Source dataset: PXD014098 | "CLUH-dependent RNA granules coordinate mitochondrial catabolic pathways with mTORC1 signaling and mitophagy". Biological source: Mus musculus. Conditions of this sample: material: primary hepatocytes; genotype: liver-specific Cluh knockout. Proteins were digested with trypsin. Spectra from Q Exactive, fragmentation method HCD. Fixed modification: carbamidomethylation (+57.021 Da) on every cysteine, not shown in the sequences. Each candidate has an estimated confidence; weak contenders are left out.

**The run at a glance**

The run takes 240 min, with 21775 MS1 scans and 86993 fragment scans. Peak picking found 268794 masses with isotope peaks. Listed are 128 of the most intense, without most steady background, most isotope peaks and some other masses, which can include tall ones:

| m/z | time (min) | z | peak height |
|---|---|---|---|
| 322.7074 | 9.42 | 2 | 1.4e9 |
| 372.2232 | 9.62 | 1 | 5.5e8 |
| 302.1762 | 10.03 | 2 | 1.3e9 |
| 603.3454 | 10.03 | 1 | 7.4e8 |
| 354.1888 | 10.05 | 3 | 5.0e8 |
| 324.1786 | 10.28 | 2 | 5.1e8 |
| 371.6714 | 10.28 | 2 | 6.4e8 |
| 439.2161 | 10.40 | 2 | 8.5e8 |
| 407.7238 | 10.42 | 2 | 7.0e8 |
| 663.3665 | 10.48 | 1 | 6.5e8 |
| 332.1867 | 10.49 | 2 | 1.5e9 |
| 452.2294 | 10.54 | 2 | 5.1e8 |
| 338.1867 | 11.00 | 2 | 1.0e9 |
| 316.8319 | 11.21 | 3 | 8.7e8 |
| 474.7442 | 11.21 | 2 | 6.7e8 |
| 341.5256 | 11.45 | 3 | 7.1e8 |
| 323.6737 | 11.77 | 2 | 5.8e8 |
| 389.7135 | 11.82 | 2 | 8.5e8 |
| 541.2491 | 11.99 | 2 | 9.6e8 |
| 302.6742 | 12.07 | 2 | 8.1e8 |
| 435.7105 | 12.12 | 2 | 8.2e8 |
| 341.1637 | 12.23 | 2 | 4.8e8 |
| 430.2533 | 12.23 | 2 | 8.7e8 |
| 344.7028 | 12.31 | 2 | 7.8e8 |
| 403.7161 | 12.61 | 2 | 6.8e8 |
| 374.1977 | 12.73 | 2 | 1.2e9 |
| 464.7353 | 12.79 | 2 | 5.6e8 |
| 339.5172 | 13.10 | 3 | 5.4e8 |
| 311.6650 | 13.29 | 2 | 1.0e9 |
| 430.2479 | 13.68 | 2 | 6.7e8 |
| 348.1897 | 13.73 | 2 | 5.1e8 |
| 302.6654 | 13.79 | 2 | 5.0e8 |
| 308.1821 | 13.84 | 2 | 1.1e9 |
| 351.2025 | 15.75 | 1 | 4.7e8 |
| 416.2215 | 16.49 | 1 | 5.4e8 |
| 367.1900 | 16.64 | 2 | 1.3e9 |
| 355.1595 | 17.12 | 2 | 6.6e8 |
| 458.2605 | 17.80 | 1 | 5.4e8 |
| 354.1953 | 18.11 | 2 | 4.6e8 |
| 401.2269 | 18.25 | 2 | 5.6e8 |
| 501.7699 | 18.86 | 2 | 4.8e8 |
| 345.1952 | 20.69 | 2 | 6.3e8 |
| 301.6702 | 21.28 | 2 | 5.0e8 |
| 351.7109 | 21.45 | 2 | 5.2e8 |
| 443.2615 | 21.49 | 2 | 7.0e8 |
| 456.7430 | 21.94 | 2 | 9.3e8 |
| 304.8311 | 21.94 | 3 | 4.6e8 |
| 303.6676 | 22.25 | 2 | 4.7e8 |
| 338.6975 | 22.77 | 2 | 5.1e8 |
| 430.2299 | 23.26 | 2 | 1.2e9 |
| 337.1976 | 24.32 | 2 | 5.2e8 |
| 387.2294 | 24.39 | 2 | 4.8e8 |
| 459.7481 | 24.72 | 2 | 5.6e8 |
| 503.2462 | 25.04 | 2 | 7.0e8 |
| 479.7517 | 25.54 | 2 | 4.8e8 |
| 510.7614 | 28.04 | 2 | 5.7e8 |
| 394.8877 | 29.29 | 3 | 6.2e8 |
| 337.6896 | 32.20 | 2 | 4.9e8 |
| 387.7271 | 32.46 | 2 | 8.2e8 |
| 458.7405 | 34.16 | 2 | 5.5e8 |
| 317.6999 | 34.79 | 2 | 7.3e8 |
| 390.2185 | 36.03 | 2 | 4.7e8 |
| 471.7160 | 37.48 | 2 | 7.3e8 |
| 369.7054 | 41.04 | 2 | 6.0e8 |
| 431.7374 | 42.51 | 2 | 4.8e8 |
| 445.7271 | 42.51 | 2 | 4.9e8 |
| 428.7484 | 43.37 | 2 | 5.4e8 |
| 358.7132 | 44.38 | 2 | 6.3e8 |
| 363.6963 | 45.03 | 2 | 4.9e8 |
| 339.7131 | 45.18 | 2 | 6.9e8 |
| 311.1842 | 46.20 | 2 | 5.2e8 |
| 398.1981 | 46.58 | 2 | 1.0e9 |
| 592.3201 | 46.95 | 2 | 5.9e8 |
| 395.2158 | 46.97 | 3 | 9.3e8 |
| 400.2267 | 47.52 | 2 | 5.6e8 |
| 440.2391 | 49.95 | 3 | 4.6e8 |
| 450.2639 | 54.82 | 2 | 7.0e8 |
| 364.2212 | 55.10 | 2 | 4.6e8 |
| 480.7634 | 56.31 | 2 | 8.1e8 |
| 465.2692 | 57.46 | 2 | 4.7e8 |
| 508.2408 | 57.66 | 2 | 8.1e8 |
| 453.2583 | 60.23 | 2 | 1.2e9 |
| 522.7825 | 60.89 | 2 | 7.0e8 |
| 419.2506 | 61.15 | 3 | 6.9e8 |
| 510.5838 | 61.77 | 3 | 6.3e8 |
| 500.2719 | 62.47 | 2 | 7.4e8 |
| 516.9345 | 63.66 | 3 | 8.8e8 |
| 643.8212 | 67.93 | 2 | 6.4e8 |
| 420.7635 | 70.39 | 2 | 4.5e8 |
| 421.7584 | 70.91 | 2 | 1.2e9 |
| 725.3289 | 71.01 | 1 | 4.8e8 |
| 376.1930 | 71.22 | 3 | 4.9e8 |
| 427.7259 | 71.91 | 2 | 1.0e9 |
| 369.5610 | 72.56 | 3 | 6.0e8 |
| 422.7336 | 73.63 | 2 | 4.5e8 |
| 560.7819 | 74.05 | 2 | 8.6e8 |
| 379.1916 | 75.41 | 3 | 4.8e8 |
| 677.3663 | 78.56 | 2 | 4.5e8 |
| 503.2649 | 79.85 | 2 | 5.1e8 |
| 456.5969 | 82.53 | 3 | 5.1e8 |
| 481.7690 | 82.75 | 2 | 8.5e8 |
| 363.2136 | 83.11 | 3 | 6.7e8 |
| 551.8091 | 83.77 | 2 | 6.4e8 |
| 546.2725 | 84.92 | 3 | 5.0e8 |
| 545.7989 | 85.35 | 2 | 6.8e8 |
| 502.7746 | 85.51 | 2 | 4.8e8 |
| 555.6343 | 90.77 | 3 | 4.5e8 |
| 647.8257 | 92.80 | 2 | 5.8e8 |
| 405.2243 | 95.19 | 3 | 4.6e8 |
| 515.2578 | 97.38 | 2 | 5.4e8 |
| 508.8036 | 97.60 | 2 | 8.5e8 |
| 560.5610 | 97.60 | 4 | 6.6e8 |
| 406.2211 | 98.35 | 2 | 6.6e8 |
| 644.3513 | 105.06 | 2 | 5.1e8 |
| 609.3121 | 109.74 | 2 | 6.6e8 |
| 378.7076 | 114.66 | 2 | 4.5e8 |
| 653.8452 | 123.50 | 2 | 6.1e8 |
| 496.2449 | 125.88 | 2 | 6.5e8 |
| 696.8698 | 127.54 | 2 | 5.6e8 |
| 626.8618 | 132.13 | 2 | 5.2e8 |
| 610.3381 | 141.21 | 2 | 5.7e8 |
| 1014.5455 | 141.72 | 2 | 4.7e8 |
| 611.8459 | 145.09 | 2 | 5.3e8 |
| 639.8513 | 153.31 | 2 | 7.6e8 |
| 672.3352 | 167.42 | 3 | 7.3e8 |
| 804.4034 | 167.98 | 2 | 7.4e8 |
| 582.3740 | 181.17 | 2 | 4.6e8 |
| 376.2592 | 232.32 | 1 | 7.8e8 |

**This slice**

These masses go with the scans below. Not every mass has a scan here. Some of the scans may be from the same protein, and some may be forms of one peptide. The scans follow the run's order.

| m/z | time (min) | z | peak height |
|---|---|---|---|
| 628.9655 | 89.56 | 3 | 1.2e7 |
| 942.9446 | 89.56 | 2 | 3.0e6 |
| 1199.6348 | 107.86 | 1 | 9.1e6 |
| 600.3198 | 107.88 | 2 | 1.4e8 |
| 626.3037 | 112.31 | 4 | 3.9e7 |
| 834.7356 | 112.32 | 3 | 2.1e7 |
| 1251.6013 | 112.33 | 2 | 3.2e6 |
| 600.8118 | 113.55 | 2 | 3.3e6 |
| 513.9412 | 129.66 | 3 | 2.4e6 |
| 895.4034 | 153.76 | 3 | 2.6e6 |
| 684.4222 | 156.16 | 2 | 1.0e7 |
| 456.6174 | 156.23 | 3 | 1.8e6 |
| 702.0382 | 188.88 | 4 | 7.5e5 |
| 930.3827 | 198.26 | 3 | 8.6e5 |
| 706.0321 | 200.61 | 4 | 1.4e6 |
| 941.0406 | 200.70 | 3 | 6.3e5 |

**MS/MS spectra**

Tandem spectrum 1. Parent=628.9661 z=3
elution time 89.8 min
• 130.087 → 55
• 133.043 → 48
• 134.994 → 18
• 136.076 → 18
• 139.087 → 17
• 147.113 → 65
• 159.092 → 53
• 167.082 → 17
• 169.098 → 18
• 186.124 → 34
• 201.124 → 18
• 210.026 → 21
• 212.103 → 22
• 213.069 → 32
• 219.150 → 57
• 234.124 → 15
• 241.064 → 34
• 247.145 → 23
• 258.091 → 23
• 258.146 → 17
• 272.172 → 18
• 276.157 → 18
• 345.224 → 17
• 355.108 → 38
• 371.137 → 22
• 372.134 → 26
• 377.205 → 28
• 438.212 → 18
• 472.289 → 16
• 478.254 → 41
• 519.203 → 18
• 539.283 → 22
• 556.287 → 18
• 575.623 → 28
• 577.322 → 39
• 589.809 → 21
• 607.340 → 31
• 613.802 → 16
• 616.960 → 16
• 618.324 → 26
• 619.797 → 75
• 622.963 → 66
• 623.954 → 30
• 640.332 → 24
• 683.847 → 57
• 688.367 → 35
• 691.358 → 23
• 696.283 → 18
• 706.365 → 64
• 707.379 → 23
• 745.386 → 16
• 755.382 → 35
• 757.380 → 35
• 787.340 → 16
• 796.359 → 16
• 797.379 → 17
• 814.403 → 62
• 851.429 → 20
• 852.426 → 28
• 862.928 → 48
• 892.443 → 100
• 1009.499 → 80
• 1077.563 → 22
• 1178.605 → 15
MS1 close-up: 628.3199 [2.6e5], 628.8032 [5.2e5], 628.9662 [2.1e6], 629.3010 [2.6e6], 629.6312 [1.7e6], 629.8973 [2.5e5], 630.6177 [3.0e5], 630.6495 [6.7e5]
Annotated peaks: 147.113 -> y(1); 276.157 -> y(2); 377.205 -> y(3); 478.254 -> y(4); 577.322 -> y(5); 706.365 -> y(6); 892.443 -> y(7); 1077.563 -> y(9); 539.283 -> y(9)²⁺; 1178.605 -> y(10); 589.809 -> y(10)²⁺; 640.332 -> y(11)²⁺; 683.847 -> y(12)²⁺; 757.380 -> y(13)²⁺; 814.403 -> y(14)²⁺; 862.928 -> y(15)²⁺; 575.623 -> y(15)³⁺; 258.091 -> b(2); 372.134 -> b(3); 519.203 -> b(4); 130.087 -> y(1)-NH3; 258.146 -> y(2)-H2O; 438.212 -> y(7)-NH3²⁺; 355.108 -> b(3)-NH3; 796.359 -> b(14)-H2O²⁺; 133.043 -> a(1); 622.963 -> parent-H2O³⁺; 186.124 -> int(GK); 201.124 -> int(VT); 212.103 -> int(PN); 159.092 -> imm(W)
Best candidate: CPNFSTTGKWEVTTEK
Probability: 99%
From: Flavin-containing monooxygenase 3 (Fmo3, P97501)

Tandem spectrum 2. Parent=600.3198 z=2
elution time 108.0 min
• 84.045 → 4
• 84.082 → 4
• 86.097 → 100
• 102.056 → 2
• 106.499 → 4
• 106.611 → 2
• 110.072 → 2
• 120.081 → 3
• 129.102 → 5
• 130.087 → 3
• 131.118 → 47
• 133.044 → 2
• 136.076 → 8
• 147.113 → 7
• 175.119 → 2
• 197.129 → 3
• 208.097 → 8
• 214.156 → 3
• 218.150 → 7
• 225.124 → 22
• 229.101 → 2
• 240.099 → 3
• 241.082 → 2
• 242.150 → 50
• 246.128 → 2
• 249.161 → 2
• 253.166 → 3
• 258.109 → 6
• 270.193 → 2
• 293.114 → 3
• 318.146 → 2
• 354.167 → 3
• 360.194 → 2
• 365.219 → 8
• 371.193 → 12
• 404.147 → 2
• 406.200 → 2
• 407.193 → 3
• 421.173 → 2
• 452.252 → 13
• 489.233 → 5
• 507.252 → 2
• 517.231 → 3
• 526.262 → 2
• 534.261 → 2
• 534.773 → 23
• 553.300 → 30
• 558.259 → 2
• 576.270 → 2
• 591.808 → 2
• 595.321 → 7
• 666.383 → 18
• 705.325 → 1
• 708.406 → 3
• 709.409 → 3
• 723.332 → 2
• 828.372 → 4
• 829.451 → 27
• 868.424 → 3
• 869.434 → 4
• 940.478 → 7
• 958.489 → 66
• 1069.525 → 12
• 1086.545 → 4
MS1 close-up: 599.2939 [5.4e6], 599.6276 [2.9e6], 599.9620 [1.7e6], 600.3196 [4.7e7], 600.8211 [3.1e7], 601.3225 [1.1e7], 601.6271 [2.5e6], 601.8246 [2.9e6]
Annotated peaks: 147.113 -> y(1); 218.150 -> y(2); 365.219 -> y(3); 452.252 -> y(4); 553.300 -> y(5); 666.383 -> y(6); 829.451 -> y(7); 958.489 -> y(8); 1086.545 -> y(9); 242.150 -> b(2); 371.193 -> b(3); 534.261 -> b(4); 129.102 -> y(1)-H2O; 130.087 -> y(1)-NH3; 940.478 -> y(8)-H2O; 1069.525 -> y(9)-NH3; 534.773 -> y(9)-H2O²⁺; 225.124 -> b(2)-NH3; 354.167 -> b(3)-NH3; 517.231 -> b(4)-NH3; 214.156 -> a(2); 591.808 -> parent-NH3²⁺; 240.099 -> int(QE-H2O); 258.109 -> int(QE); 293.114 -> int(EY); 406.200 -> int(EYI); 407.193 -> int(TSFA); 421.173 -> int(QEY); 84.045 -> imm(E-H2O); 84.082 -> imm(K-NH3); 86.097 -> imm(L/I); 102.056 -> imm(E); 120.081 -> imm(F); 136.076 -> imm(Y)
Best candidate: LQEYITSFAK
Probability: 99%
From: Flavin-containing monooxygenase 3 (Fmo3, P97501)

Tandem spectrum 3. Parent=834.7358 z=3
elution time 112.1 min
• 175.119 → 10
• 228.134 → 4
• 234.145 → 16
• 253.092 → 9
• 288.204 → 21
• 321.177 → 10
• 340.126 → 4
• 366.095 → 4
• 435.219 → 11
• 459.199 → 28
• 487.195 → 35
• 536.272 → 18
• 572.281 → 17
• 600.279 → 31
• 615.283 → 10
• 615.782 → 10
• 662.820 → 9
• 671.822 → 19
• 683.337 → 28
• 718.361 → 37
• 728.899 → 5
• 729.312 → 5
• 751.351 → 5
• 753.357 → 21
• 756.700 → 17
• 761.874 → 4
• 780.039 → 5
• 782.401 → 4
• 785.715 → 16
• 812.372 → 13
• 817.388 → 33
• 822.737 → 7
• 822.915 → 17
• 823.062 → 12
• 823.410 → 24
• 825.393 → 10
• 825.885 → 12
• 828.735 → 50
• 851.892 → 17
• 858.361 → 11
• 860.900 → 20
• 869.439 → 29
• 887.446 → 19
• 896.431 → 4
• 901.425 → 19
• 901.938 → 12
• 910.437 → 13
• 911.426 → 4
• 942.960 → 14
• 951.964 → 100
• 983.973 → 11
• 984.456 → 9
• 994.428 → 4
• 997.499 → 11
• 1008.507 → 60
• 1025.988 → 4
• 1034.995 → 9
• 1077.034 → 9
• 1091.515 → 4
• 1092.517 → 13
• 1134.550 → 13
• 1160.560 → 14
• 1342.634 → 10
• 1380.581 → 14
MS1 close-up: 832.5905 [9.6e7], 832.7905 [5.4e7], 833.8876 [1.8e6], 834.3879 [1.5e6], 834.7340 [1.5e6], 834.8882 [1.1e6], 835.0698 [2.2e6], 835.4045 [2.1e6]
Annotated peaks: 234.145 -> y(2); 321.177 -> y(3); 435.219 -> y(4); 536.272 -> y(5); 683.337 -> y(6); 782.401 -> y(7); 869.439 -> y(8); 997.499 -> y(9); 1160.560 -> y(10); 822.915 -> y(15)²⁺; 887.446 -> y(16)²⁺; 951.964 -> y(17)²⁺; 1008.507 -> y(18)²⁺; 1077.034 -> y(19)²⁺; 718.361 -> y(19)³⁺; 1134.550 -> y(20)²⁺; 756.700 -> y(20)³⁺; 785.715 -> y(21)³⁺; 487.195 -> b(4); 600.279 -> b(5); 729.312 -> b(6); 858.361 -> b(7); 615.283 -> b(11)²⁺; 1342.634 -> b(12); 671.822 -> b(12)²⁺; 753.357 -> b(13)²⁺; 817.388 -> b(14)²⁺; 860.900 -> b(15)²⁺; 910.437 -> b(16)²⁺; 983.973 -> b(17)²⁺; 1091.515 -> b(19)²⁺; 942.960 -> y(17)-H2O²⁺; 662.820 -> b(12)-H2O²⁺; 851.892 -> b(15)-H2O²⁺; 901.425 -> b(16)-H2O²⁺; 1025.988 -> b(18)-NH3²⁺; 459.199 -> a(4); 572.281 -> a(5); 828.735 -> parent-H2O³⁺; 253.092 -> int(DH); 340.126 -> int(SDH); 615.782 -> b(11)²⁺ 13C; 823.410 -> y(15)²⁺ 13C
Best candidate: FSDHIEEGRASIYQSVFTNSSK
Probability: 99%
From: Flavin-containing monooxygenase 3 (Fmo3, P97501)

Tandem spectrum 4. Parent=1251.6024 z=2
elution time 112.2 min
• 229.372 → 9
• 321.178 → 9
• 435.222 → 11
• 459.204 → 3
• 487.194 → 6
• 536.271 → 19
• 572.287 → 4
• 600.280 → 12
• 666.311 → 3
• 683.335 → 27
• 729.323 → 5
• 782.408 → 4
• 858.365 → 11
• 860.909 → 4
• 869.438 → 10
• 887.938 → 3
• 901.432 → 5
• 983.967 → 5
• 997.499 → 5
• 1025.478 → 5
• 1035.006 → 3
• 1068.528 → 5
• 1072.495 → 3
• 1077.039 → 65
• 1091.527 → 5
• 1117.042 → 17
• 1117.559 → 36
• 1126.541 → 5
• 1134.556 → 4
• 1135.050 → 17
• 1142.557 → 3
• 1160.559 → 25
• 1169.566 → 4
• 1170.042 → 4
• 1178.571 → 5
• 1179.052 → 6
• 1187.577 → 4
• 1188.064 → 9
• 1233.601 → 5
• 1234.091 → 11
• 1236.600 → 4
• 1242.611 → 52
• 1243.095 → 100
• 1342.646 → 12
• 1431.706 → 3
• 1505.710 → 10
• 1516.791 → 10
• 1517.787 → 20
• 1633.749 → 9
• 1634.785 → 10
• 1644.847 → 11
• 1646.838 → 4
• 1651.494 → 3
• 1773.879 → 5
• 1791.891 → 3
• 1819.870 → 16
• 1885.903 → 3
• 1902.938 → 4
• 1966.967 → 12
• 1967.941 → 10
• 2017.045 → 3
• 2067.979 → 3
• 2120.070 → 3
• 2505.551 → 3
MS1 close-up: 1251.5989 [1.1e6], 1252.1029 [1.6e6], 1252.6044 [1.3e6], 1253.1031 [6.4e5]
Same neutral mass as scan 3, in a different charge state and at about the same time. Recurring here: scan 3's y(5), y(6), y(7), y(8), y(9), y(10), y(19)²⁺ and y(20)²⁺.
Annotated peaks: 321.178 -> y(3); 435.222 -> y(4); 536.271 -> y(5); 683.335 -> y(6); 782.408 -> y(7); 869.438 -> y(8); 997.499 -> y(9); 1160.559 -> y(10); 1431.706 -> y(13); 1644.847 -> y(15); 1773.879 -> y(16); 1902.938 -> y(17); 1077.039 -> y(19)²⁺; 1134.556 -> y(20)²⁺; 487.194 -> b(4); 600.280 -> b(5); 729.323 -> b(6); 858.365 -> b(7); 1342.646 -> b(12); 1505.710 -> b(13); 1633.749 -> b(14); 860.909 -> b(15)²⁺; 1819.870 -> b(16); 1966.967 -> b(17); 983.967 -> b(17)²⁺; 2067.979 -> b(18); 1091.527 -> b(19)²⁺; 1135.050 -> b(20)²⁺; 666.311 -> y(6)-NH3; 1142.557 -> y(10)-H2O; 1885.903 -> y(17)-NH3; 1068.528 -> y(19)-NH3²⁺; 1169.566 -> y(21)-NH3²⁺; 901.432 -> b(16)-H2O²⁺; 1025.478 -> b(18)-H2O²⁺; 1170.042 -> b(21)-NH3²⁺; 459.204 -> a(4); 572.287 -> a(5); 1242.611 -> parent-H2O²⁺; 1243.095 -> parent-NH3²⁺
Best candidate: FSDHIEEGRASIYQSVFTNSSK
Probability: 99%
From: Flavin-containing monooxygenase 3 (Fmo3, P97501)

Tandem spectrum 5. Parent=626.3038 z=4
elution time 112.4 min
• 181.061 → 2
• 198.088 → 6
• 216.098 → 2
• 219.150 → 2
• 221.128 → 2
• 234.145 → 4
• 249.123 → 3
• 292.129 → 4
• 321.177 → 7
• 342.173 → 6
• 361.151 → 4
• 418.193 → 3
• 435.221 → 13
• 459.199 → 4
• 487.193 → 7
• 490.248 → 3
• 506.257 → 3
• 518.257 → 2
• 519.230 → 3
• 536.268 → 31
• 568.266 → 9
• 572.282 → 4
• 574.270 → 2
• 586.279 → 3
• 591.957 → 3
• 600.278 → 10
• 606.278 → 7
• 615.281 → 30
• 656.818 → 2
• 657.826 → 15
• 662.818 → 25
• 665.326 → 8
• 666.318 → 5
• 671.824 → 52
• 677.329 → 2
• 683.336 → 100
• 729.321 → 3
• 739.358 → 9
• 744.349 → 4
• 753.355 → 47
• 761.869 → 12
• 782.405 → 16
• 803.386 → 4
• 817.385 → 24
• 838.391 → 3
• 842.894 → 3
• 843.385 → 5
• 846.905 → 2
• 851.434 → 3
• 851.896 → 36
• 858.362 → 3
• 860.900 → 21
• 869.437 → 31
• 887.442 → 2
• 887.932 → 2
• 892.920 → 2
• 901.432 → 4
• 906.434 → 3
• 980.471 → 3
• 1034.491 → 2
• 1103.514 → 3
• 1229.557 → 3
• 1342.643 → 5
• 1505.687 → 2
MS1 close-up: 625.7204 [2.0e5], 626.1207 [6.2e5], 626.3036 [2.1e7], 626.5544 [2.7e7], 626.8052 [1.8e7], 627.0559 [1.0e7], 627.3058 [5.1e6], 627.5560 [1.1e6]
The same neutral mass as scan 3, at another charge and at about the same time. Shared peaks include scan 3's y(2), y(3), y(4), y(5), y(6), y(7), y(8) and y(16)²⁺.
Annotated peaks: 234.145 -> y(2); 321.177 -> y(3); 435.221 -> y(4); 536.268 -> y(5); 683.336 -> y(6); 342.173 -> y(6)²⁺; 782.405 -> y(7); 869.437 -> y(8); 887.442 -> y(16)²⁺; 487.193 -> b(4); 600.278 -> b(5); 729.321 -> b(6); 858.362 -> b(7); 1229.557 -> b(11); 615.281 -> b(11)²⁺; 1342.643 -> b(12); 671.824 -> b(12)²⁺; 753.355 -> b(13)²⁺; 817.385 -> b(14)²⁺; 860.900 -> b(15)²⁺; 574.270 -> b(15)³⁺; 1034.491 -> b(18)²⁺; 418.193 -> y(4)-NH3; 518.257 -> y(5)-H2O; 665.326 -> y(6)-H2O; 851.434 -> y(8)-H2O; 980.471 -> y(9)-NH3; 490.248 -> y(9)-H2O²⁺; 606.278 -> b(11)-H2O²⁺; 662.818 -> b(12)-H2O²⁺; 744.349 -> b(13)-H2O²⁺; 851.896 -> b(15)-H2O²⁺; 901.432 -> b(16)-H2O²⁺; 459.199 -> a(4); 572.282 -> a(5); 198.088 -> int(QS-H2O); 216.098 -> int(QS); 221.128 -> int(FT-CO); 249.123 -> int(FT); 292.129 -> int(YQ)
Best candidate: FSDHIEEGRASIYQSVFTNSSK
Probability: 99%
From: Flavin-containing monooxygenase 3 (Fmo3, P97501)

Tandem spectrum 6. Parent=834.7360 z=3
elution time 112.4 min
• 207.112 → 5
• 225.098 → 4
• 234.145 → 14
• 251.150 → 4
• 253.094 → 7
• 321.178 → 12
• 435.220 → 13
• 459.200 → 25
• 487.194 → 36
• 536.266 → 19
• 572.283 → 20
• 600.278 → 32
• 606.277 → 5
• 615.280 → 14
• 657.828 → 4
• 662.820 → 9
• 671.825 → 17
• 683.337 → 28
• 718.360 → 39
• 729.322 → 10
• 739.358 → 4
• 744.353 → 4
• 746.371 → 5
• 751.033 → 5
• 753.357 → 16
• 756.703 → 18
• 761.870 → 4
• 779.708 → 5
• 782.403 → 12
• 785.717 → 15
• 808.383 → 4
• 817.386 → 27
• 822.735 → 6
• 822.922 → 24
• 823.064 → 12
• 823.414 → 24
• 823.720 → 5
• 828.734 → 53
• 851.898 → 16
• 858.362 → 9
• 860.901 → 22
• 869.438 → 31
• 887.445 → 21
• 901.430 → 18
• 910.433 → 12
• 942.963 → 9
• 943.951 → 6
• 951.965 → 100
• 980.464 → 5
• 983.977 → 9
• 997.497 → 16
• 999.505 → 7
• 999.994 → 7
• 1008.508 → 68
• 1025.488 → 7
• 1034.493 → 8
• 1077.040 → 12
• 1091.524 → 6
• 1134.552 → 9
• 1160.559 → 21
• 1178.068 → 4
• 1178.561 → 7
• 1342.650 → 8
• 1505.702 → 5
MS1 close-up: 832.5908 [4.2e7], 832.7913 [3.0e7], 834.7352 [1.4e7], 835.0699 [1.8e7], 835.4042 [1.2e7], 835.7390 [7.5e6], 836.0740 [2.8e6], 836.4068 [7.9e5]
The same neutral mass as scan 5, at another charge and at about the same time. Shared peaks include that scan's y(2), y(3), y(4), y(5), y(6), y(7), y(8) and y(16)²⁺.
Annotated peaks: 234.145 -> y(2); 321.178 -> y(3); 435.220 -> y(4); 536.266 -> y(5); 683.337 -> y(6); 782.403 -> y(7); 869.438 -> y(8); 997.497 -> y(9); 1160.559 -> y(10); 822.922 -> y(15)²⁺; 887.445 -> y(16)²⁺; 951.965 -> y(17)²⁺; 1008.508 -> y(18)²⁺; 1077.040 -> y(19)²⁺; 718.360 -> y(19)³⁺; 1134.552 -> y(20)²⁺; 756.703 -> y(20)³⁺; 1178.068 -> y(21)²⁺; 785.717 -> y(21)³⁺; 487.194 -> b(4); 600.278 -> b(5); 729.322 -> b(6); 858.362 -> b(7); 615.280 -> b(11)²⁺; 1342.650 -> b(12); 671.825 -> b(12)²⁺; 1505.702 -> b(13); 753.357 -> b(13)²⁺; 817.386 -> b(14)²⁺; 860.901 -> b(15)²⁺; 910.433 -> b(16)²⁺; 983.977 -> b(17)²⁺; 1034.493 -> b(18)²⁺; 1091.524 -> b(19)²⁺; 980.464 -> y(9)-NH3; 942.963 -> y(17)-H2O²⁺; 999.505 -> y(18)-H2O²⁺; 999.994 -> y(18)-NH3²⁺; 606.277 -> b(11)-H2O²⁺; 662.820 -> b(12)-H2O²⁺; 744.353 -> b(13)-H2O²⁺; 808.383 -> b(14)-H2O²⁺; 851.898 -> b(15)-H2O²⁺; 901.430 -> b(16)-H2O²⁺; 1025.488 -> b(18)-H2O²⁺; 207.112 -> a(2); 459.200 -> a(4); 572.283 -> a(5); 828.734 -> parent-H2O³⁺; 225.098 -> int(DH-CO); 251.150 -> int(HI); 253.094 -> int(DH); 1178.561 -> y(21)²⁺ 13C
Best candidate: FSDHIEEGRASIYQSVFTNSSK
Probability: 99%
From: Flavin-containing monooxygenase 3 (Fmo3, P97501)

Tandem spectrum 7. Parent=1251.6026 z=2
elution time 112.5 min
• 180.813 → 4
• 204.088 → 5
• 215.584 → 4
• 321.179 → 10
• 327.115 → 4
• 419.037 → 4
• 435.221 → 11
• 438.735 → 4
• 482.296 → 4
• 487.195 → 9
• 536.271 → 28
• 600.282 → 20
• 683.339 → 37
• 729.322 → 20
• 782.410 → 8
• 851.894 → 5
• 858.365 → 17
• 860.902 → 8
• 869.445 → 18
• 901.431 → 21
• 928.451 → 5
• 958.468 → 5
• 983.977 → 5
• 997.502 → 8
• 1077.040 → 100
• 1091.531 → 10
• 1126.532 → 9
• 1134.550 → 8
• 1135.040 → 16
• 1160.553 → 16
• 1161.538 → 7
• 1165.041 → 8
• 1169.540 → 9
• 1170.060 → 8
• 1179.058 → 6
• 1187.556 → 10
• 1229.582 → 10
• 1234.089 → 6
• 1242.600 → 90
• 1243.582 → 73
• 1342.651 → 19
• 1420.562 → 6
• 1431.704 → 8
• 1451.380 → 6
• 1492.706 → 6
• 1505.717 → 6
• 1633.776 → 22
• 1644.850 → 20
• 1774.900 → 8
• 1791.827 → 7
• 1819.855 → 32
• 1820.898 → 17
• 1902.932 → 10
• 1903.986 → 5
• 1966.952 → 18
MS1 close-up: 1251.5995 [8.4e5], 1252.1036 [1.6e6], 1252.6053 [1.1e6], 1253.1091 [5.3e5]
The same precursor as scan 4 and at about the same time. Shared peaks include that scan's y(8), y(9), y(10), y(13), y(15), y(17), y(19)²⁺ and y(20)²⁺.
Annotated peaks: 321.179 -> y(3); 435.221 -> y(4); 536.271 -> y(5); 683.339 -> y(6); 782.410 -> y(7); 869.445 -> y(8); 997.502 -> y(9); 1160.553 -> y(10); 1431.704 -> y(13); 1644.850 -> y(15); 1902.932 -> y(17); 1077.040 -> y(19)²⁺; 1134.550 -> y(20)²⁺; 487.195 -> b(4); 600.282 -> b(5); 729.322 -> b(6); 858.365 -> b(7); 1229.582 -> b(11); 1342.651 -> b(12); 1505.717 -> b(13); 1633.776 -> b(14); 860.902 -> b(15)²⁺; 1819.855 -> b(16); 1966.952 -> b(17); 983.977 -> b(17)²⁺; 1091.531 -> b(19)²⁺; 1135.040 -> b(20)²⁺; 851.894 -> b(15)-H2O²⁺; 901.431 -> b(16)-H2O²⁺; 1126.532 -> b(20)-NH3²⁺; 1169.540 -> b(21)-H2O²⁺; 1170.060 -> b(21)-NH3²⁺; 1242.600 -> parent-H2O²⁺
Best candidate: FSDHIEEGRASIYQSVFTNSSK
Probability: 99%
From: Flavin-containing monooxygenase 3 (Fmo3, P97501)

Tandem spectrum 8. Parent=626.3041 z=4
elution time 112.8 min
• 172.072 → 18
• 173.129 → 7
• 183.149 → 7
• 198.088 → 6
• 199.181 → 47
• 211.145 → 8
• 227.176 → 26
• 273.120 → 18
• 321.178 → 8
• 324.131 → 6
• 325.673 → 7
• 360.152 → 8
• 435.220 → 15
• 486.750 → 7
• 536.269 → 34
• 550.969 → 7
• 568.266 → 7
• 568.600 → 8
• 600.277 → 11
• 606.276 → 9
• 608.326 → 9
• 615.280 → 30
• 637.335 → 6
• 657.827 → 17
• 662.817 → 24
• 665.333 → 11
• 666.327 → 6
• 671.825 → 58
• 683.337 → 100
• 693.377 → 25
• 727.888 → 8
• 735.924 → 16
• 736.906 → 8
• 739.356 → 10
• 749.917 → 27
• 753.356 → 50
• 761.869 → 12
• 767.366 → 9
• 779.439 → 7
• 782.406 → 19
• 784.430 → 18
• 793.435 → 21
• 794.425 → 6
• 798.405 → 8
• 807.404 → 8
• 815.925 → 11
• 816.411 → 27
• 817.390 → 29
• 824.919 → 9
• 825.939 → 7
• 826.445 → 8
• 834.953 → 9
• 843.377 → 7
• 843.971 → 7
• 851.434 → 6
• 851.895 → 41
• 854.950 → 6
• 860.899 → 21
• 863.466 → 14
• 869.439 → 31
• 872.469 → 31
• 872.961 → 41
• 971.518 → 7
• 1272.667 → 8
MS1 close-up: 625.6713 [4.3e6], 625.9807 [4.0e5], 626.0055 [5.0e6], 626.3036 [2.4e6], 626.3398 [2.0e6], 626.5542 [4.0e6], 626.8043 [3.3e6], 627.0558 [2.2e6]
Same neutral mass as scan 6, in a different charge state and at about the same time. Shared peaks include that scan's b(14)²⁺, b(15)²⁺, y(3), y(4), y(5), y(6), y(7) and y(8).
Annotated peaks: 321.178 -> y(3); 435.220 -> y(4); 536.269 -> y(5); 683.337 -> y(6); 782.406 -> y(7); 869.439 -> y(8); 600.277 -> b(5); 615.280 -> b(11)²⁺; 671.825 -> b(12)²⁺; 753.356 -> b(13)²⁺; 817.390 -> b(14)²⁺; 860.899 -> b(15)²⁺; 665.333 -> y(6)-H2O; 851.434 -> y(8)-H2O; 606.276 -> b(11)-H2O²⁺; 662.817 -> b(12)-H2O²⁺; 851.895 -> b(15)-H2O²⁺
Best candidate: FSDHIEEGRASIYQSVFTNSSK
Probability: 99%
From: Flavin-containing monooxygenase 3 (Fmo3, P97501)

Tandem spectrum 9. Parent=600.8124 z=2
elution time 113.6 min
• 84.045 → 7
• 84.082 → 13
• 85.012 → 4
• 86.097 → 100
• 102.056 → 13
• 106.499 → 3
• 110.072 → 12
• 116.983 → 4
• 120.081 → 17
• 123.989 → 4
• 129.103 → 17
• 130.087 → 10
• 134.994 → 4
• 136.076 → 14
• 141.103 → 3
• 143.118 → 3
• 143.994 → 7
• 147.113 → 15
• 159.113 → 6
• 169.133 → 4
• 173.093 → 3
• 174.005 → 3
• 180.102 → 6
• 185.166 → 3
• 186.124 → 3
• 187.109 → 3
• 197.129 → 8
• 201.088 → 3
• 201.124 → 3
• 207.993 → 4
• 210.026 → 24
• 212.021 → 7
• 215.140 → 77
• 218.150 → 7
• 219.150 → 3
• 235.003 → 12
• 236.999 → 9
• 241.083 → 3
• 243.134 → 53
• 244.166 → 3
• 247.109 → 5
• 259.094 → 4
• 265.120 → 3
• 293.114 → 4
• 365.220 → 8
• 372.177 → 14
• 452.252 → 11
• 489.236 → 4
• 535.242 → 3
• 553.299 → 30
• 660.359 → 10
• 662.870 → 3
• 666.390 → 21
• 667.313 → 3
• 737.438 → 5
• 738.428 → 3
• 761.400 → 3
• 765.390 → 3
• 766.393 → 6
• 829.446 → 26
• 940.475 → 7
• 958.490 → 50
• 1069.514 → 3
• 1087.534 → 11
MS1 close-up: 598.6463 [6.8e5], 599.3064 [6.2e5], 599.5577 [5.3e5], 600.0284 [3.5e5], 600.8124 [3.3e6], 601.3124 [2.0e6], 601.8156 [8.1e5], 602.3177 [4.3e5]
Compared with scan 2, the neutral mass is about 0.99 Da heavier. The peaks in common include that scan's y(1), y(2), y(3), y(4), y(5), y(6), y(7) and y(8). Moved by the same mass: scan 2's b(2) to 243.134, b(3) to 372.177, b(4) to 535.242, y(9) to 1087.534.
Annotated peaks: 147.113 -> y(1); 218.150 -> y(2); 365.220 -> y(3); 452.252 -> y(4); 553.299 -> y(5); 666.390 -> y(6); 829.446 -> y(7); 958.490 -> y(8); 1087.534 -> y(9); 243.134 -> b(2); 372.177 -> b(3); 535.242 -> b(4); 129.103 -> y(1)-H2O; 130.087 -> y(1)-NH3; 201.124 -> y(2)-NH3; 940.475 -> y(8)-H2O; 1069.514 -> y(9)-H2O; 215.140 -> a(2); 241.083 -> int(Q[+0.9840]E-H2O); 259.094 -> int(Q[+0.9840]E); 265.120 -> int(EY-CO); 293.114 -> int(EY); 84.045 -> imm(E-H2O); 84.082 -> imm(K-NH3); 86.097 -> imm(L/I); 102.056 -> imm(E); 120.081 -> imm(F); 136.076 -> imm(Y)
Best candidate: LQ[+0.9840]EYITSFAK
Probability: 99%
From: Flavin-containing monooxygenase 3 (Fmo3, P97501)

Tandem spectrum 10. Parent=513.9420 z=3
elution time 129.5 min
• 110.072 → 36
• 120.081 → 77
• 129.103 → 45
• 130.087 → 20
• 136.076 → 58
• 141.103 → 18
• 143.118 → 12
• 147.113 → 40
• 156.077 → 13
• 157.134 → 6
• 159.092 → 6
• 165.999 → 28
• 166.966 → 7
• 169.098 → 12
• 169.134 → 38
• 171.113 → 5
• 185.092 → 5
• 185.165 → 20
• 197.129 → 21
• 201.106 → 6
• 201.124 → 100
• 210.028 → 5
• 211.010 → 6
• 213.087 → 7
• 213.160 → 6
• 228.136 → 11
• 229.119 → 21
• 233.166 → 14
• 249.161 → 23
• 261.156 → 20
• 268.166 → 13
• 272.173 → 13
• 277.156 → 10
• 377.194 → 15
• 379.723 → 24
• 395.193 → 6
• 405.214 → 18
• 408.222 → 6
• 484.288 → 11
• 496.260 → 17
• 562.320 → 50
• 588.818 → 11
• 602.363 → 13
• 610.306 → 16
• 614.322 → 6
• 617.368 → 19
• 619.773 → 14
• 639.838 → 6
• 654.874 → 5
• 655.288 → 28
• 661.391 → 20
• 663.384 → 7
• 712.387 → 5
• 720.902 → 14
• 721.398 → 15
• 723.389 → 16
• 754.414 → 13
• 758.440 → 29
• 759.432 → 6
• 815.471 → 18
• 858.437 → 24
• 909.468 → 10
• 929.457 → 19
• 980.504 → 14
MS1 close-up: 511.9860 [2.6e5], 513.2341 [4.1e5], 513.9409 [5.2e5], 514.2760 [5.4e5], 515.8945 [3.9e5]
Annotated peaks: 147.113 -> y(1); 261.156 -> y(2); 562.320 -> y(5); 661.391 -> y(6); 758.440 -> y(7); 379.723 -> y(7)²⁺; 277.156 -> b(2); 405.214 -> b(3); 129.103 -> y(1)-H2O; 130.087 -> y(1)-NH3; 249.161 -> a(2); 120.081 -> imm(F); 136.076 -> imm(Y)
Best candidate: YIQFETPVTSINK
Probability: 99%
From: Flavin-containing monooxygenase 3 (Fmo3, P97501)

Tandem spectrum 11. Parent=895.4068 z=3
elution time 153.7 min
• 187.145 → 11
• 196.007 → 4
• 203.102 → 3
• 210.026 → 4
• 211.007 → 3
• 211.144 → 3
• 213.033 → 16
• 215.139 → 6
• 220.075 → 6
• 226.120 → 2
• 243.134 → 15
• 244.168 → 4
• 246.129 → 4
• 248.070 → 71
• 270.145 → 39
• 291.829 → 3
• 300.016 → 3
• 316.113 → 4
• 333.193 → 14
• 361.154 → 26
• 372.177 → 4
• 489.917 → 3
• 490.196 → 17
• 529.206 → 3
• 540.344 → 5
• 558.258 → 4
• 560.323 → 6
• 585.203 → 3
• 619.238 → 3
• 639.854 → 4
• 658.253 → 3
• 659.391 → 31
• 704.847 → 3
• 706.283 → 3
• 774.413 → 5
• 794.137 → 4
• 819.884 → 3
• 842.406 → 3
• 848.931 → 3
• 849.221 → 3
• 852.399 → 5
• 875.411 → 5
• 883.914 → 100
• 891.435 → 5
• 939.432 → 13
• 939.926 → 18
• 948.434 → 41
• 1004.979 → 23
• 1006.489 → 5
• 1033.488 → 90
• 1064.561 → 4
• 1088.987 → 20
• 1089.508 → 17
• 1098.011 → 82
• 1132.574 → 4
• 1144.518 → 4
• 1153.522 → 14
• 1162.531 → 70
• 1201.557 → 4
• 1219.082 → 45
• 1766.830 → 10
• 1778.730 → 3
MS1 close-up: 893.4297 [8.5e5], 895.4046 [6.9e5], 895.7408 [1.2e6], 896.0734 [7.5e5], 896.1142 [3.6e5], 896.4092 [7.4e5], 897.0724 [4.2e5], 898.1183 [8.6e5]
Annotated peaks: 333.193 -> y(2); 560.323 -> y(5); 659.391 -> y(6); 774.413 -> y(7); 1132.574 -> y(10); 704.847 -> y(12)²⁺; 1766.830 -> y(15); 883.914 -> y(15)²⁺; 948.434 -> y(16)²⁺; 1004.979 -> y(17)²⁺; 1033.488 -> y(18)²⁺; 1098.011 -> y(19)²⁺; 1162.531 -> y(20)²⁺; 1219.082 -> y(21)²⁺; 248.070 -> b(2); 361.154 -> b(3); 490.196 -> b(4); 619.238 -> b(5); 875.411 -> y(15)-NH3²⁺; 939.432 -> y(16)-H2O²⁺; 939.926 -> y(16)-NH3²⁺; 1089.508 -> y(19)-NH3²⁺; 1153.522 -> y(20)-H2O²⁺; 658.253 -> b(6)-H2O; 1778.730 -> b(15)-NH3; 220.075 -> a(2); 215.139 -> int(LE-CO); 243.134 -> int(LE); 316.113 -> int(EEG); 372.177 -> int(LEE)
Best candidate: SCLEEGLEPTCFERSDDVGGLWK
Probability: 99%
From: Flavin-containing monooxygenase 3 (Fmo3, P97501)

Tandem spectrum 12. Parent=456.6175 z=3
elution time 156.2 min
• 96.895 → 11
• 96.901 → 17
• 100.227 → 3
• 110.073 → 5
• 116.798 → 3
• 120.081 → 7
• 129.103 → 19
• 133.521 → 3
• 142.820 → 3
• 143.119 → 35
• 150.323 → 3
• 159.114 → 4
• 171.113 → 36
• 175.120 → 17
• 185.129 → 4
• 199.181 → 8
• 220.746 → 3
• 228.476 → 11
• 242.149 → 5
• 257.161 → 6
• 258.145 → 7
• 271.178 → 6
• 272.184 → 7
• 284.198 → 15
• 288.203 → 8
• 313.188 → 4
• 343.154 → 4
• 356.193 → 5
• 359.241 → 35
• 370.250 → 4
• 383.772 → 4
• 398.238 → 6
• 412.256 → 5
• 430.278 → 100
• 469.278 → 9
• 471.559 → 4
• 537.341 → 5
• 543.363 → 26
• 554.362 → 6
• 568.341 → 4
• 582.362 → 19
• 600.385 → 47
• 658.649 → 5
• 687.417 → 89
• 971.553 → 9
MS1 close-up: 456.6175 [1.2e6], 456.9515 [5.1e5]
Annotated peaks: 175.120 -> y(1); 288.203 -> y(2); 359.241 -> y(3); 430.278 -> y(4); 543.363 -> y(5); 272.184 -> y(5)²⁺; 600.385 -> y(6); 687.417 -> y(7); 171.113 -> b(2); 284.198 -> b(3); 582.362 -> b(7); 271.178 -> y(2)-NH3; 143.119 -> a(2); 185.129 -> int(AI); 242.149 -> int(IGA); 258.145 -> int(SGL); 313.188 -> int(GLAA)
Best candidate: VAIIGAGVSGLAAIR
Probability: 99%
From: Flavin-containing monooxygenase 3 (Fmo3, P97501)

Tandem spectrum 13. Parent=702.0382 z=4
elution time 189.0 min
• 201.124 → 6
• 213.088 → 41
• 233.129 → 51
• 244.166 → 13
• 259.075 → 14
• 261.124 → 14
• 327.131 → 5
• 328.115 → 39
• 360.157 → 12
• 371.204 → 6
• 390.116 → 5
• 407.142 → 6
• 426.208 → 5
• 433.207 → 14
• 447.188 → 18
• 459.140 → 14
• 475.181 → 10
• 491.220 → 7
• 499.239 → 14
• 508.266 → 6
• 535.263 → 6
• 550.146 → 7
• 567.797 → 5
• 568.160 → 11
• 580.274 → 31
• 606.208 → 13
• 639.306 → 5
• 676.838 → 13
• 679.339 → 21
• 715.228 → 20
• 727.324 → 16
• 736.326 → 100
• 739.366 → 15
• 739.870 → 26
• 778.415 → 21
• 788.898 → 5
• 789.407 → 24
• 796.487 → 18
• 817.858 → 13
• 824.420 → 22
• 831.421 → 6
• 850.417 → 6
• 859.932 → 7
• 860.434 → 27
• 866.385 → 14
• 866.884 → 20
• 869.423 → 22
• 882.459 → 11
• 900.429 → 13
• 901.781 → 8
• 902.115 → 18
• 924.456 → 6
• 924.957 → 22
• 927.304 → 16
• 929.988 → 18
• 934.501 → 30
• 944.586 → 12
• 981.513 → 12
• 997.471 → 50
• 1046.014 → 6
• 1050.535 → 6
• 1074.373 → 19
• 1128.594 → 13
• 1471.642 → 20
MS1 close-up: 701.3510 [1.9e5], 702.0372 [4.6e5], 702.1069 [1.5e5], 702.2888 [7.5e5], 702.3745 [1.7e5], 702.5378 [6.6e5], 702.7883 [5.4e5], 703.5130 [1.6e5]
Annotated peaks: 371.204 -> y(3); 508.266 -> y(4); 639.306 -> y(5); 997.471 -> y(8); 499.239 -> y(8)²⁺; 1471.642 -> y(12); 736.326 -> y(12)²⁺; 491.220 -> y(12)³⁺; 817.858 -> y(13)²⁺; 866.385 -> y(14)²⁺; 568.160 -> b(4); 715.228 -> b(5); 927.304 -> b(7); 1074.373 -> b(8); 727.324 -> y(12)-H2O²⁺; 213.088 -> b(2)-CH4SO; 259.075 -> b(2)-H2O; 390.116 -> b(3)-H2O; 550.146 -> b(4)-H2O; 328.115 -> int(PDD); 360.157 -> int(FPD); 475.181 -> int(PDDF); 866.884 -> y(14)²⁺ 13C
Best candidate: EM[+15.9949]MCFPDFPYPDDFPNFMHHSK
Probability: 85%
Runners-up: EMM[+15.9949]CFPDFPYPDDFPNFMHHSK 10%
The doubt is over which residue is modified.
From: Flavin-containing monooxygenase 3 (Fmo3, P97501)

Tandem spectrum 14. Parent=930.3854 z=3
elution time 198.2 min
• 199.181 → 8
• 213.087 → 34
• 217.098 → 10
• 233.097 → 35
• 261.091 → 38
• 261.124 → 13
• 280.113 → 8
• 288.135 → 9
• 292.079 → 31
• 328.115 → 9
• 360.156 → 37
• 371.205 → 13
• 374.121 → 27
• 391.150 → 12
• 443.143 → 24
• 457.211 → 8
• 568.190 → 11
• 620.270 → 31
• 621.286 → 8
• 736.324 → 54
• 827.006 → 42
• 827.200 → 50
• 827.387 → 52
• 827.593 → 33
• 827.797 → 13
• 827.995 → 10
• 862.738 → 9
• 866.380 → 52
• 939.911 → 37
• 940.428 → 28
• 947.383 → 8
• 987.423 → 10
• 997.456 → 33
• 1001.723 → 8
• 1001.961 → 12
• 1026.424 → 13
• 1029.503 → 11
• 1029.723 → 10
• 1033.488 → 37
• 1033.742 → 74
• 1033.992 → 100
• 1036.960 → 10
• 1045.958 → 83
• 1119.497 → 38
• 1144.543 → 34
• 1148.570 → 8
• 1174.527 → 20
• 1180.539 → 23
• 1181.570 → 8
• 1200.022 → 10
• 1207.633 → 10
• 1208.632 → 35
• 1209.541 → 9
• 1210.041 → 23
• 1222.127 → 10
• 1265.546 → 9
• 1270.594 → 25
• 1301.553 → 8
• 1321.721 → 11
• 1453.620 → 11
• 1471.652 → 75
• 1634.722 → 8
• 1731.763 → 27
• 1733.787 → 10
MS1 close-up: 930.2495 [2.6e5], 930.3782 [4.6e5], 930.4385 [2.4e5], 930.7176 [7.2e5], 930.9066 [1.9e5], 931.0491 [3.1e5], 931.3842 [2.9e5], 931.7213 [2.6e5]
Relative to scan 13, the neutral mass is about 15.99 Da lighter. The peaks in common include that scan's y(3), y(8), y(12), y(12)²⁺ and y(14)²⁺.
Annotated peaks: 371.205 -> y(3); 997.456 -> y(8); 1144.543 -> y(9); 1471.652 -> y(12); 736.324 -> y(12)²⁺; 1634.722 -> y(13); 1731.763 -> y(14); 866.380 -> y(14)²⁺; 939.911 -> y(15)²⁺; 1045.958 -> y(17)²⁺; 1119.497 -> y(18)²⁺; 261.091 -> b(2); 621.286 -> y(5)-H2O; 1453.620 -> y(12)-H2O; 1036.960 -> y(17)-H2O²⁺; 374.121 -> b(3)-H2O; 233.097 -> a(2); 328.115 -> int(PDD); 360.156 -> int(FPD); 457.211 -> int(PDFP); 620.270 -> int(PDFPY)
Best candidate: EMMCFPDFPYPDDFPNFMHHSK
Probability: 90%
From: Flavin-containing monooxygenase 3 (Fmo3, P97501)

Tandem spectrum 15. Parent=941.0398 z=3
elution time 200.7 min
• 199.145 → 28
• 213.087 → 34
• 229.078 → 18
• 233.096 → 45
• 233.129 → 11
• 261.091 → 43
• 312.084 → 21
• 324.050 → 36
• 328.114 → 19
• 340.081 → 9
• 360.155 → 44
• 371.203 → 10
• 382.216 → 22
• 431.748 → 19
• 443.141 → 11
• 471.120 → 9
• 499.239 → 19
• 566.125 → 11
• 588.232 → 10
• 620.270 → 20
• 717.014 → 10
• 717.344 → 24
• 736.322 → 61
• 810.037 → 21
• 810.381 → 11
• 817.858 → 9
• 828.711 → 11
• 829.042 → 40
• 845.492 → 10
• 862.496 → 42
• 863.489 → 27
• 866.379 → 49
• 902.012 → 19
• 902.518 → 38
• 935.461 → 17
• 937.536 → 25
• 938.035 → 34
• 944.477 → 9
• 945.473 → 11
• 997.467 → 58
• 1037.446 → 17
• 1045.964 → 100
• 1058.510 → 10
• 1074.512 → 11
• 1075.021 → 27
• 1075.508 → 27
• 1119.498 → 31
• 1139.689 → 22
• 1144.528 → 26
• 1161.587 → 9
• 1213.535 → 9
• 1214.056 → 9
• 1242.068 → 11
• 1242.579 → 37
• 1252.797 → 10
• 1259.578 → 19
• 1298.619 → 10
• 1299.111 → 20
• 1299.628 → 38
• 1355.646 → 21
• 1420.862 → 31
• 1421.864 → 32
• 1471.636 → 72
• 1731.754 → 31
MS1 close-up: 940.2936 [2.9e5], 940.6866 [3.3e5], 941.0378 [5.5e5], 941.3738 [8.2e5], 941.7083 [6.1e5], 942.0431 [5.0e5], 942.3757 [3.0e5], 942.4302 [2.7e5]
Compared with scan 13, the neutral mass is about 15.97 Da heavier. Recurring here: that scan's y(3), y(8), y(8)²⁺, y(12), y(12)²⁺, y(13)²⁺ and y(14)²⁺.
Annotated peaks: 371.203 -> y(3); 997.467 -> y(8); 499.239 -> y(8)²⁺; 1144.528 -> y(9); 1259.578 -> y(10); 1471.636 -> y(12); 736.322 -> y(12)²⁺; 817.858 -> y(13)²⁺; 1731.754 -> y(14); 866.379 -> y(14)²⁺; 1045.964 -> y(17)²⁺; 1119.498 -> y(18)²⁺; 1037.446 -> y(17)-NH3²⁺; 213.087 -> b(2)-CH4SO; 328.114 -> int(PDD); 360.155 -> int(FPD); 588.232 -> int(PYPDD); 620.270 -> int(PDFPY)
Best candidate: EM[+15.9949]M[+15.9949]CFPDFPYPDDFPNFMHHSK
Probability: 90%
From: Flavin-containing monooxygenase 3 (Fmo3, P97501)

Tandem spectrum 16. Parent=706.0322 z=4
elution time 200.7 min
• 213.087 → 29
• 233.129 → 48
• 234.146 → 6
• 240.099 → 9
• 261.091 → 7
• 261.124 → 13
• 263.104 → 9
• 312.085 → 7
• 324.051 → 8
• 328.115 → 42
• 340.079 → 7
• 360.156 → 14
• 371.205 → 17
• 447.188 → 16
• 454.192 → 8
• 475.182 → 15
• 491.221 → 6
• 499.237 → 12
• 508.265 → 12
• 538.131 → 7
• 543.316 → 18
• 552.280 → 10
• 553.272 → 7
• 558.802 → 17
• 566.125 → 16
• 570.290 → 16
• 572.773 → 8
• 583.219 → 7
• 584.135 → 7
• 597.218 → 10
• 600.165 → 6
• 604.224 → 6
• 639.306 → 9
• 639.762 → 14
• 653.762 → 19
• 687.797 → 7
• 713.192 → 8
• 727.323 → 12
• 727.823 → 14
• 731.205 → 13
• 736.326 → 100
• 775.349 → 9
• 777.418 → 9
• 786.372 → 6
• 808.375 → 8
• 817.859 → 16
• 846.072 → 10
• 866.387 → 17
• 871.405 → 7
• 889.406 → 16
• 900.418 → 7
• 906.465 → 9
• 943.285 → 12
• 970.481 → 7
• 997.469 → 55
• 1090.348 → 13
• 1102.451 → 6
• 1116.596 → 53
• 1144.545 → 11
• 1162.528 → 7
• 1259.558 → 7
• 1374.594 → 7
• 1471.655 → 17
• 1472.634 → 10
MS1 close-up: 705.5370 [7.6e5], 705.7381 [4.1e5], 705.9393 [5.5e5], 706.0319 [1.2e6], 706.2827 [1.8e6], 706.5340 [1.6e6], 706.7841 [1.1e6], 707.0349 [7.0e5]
The same neutral mass as scan 15, at another charge and at about the same time. The peaks in common include that scan's y(8), y(8)²⁺, y(9), y(10), y(12), y(12)²⁺, y(13)²⁺ and y(14)²⁺.
Annotated peaks: 234.146 -> y(2); 371.205 -> y(3); 508.265 -> y(4); 639.306 -> y(5); 786.372 -> y(6); 900.418 -> y(7); 997.469 -> y(8); 499.237 -> y(8)²⁺; 1144.545 -> y(9); 572.773 -> y(9)²⁺; 1259.558 -> y(10); 1374.594 -> y(11); 687.797 -> y(11)²⁺; 1471.655 -> y(12); 736.326 -> y(12)²⁺; 491.221 -> y(12)³⁺; 817.859 -> y(13)²⁺; 866.387 -> y(14)²⁺; 727.323 -> y(12)-H2O²⁺; 727.823 -> y(12)-NH3²⁺; 213.087 -> b(2)-CH4SO; 233.129 -> int(PY-CO); 261.124 -> int(PY); 263.104 -> int(DF); 328.115 -> int(PDD); 360.156 -> int(FPD); 475.182 -> int(PDDF)
Best candidate: EM[+15.9949]M[+15.9949]CFPDFPYPDDFPNFMHHSK
Probability: 90%
From: Flavin-containing monooxygenase 3 (Fmo3, P97501)

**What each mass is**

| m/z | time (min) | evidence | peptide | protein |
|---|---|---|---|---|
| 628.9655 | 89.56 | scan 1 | CPNFSTTGKWEVTTEK | Fmo3 |
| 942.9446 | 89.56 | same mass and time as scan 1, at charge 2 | CPNFSTTGKWEVTTEK | Fmo3 |
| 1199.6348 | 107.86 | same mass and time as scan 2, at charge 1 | LQEYITSFAK | Fmo3 |
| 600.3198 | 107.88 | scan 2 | LQEYITSFAK | Fmo3 |
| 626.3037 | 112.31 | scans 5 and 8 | FSDHIEEGRASIYQSVFTNSSK | Fmo3 |
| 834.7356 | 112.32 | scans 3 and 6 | FSDHIEEGRASIYQSVFTNSSK | Fmo3 |
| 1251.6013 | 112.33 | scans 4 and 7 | FSDHIEEGRASIYQSVFTNSSK | Fmo3 |
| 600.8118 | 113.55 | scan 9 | LQ[+0.9840]EYITSFAK | Fmo3 |
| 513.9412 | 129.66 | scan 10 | YIQFETPVTSINK | Fmo3 |
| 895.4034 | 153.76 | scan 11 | SCLEEGLEPTCFERSDDVGGLWK | Fmo3 |
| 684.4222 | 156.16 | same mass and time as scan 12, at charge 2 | VAIIGAGVSGLAAIR | Fmo3 |
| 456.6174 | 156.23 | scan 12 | VAIIGAGVSGLAAIR | Fmo3 |
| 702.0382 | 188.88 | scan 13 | EM[+15.9949]MCFPDFPYPDDFPNFMHHSK (site uncertain) | Fmo3 |
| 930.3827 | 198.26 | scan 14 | EMMCFPDFPYPDDFPNFMHHSK | Fmo3 |
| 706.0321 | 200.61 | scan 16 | EM[+15.9949]M[+15.9949]CFPDFPYPDDFPNFMHHSK | Fmo3 |
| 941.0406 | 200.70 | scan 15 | EM[+15.9949]M[+15.9949]CFPDFPYPDDFPNFMHHSK | Fmo3 |

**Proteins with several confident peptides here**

- Scans 1, 2, 3, 4, 5, 6, 7, 8, 9, 10, 11, 12, 13, 14, 15 and 16: 7 peptides of Flavin-containing monooxygenase 3 (Fmo3, P97501). These scans cover residues 5-96 and 103-131 of its 534 residues.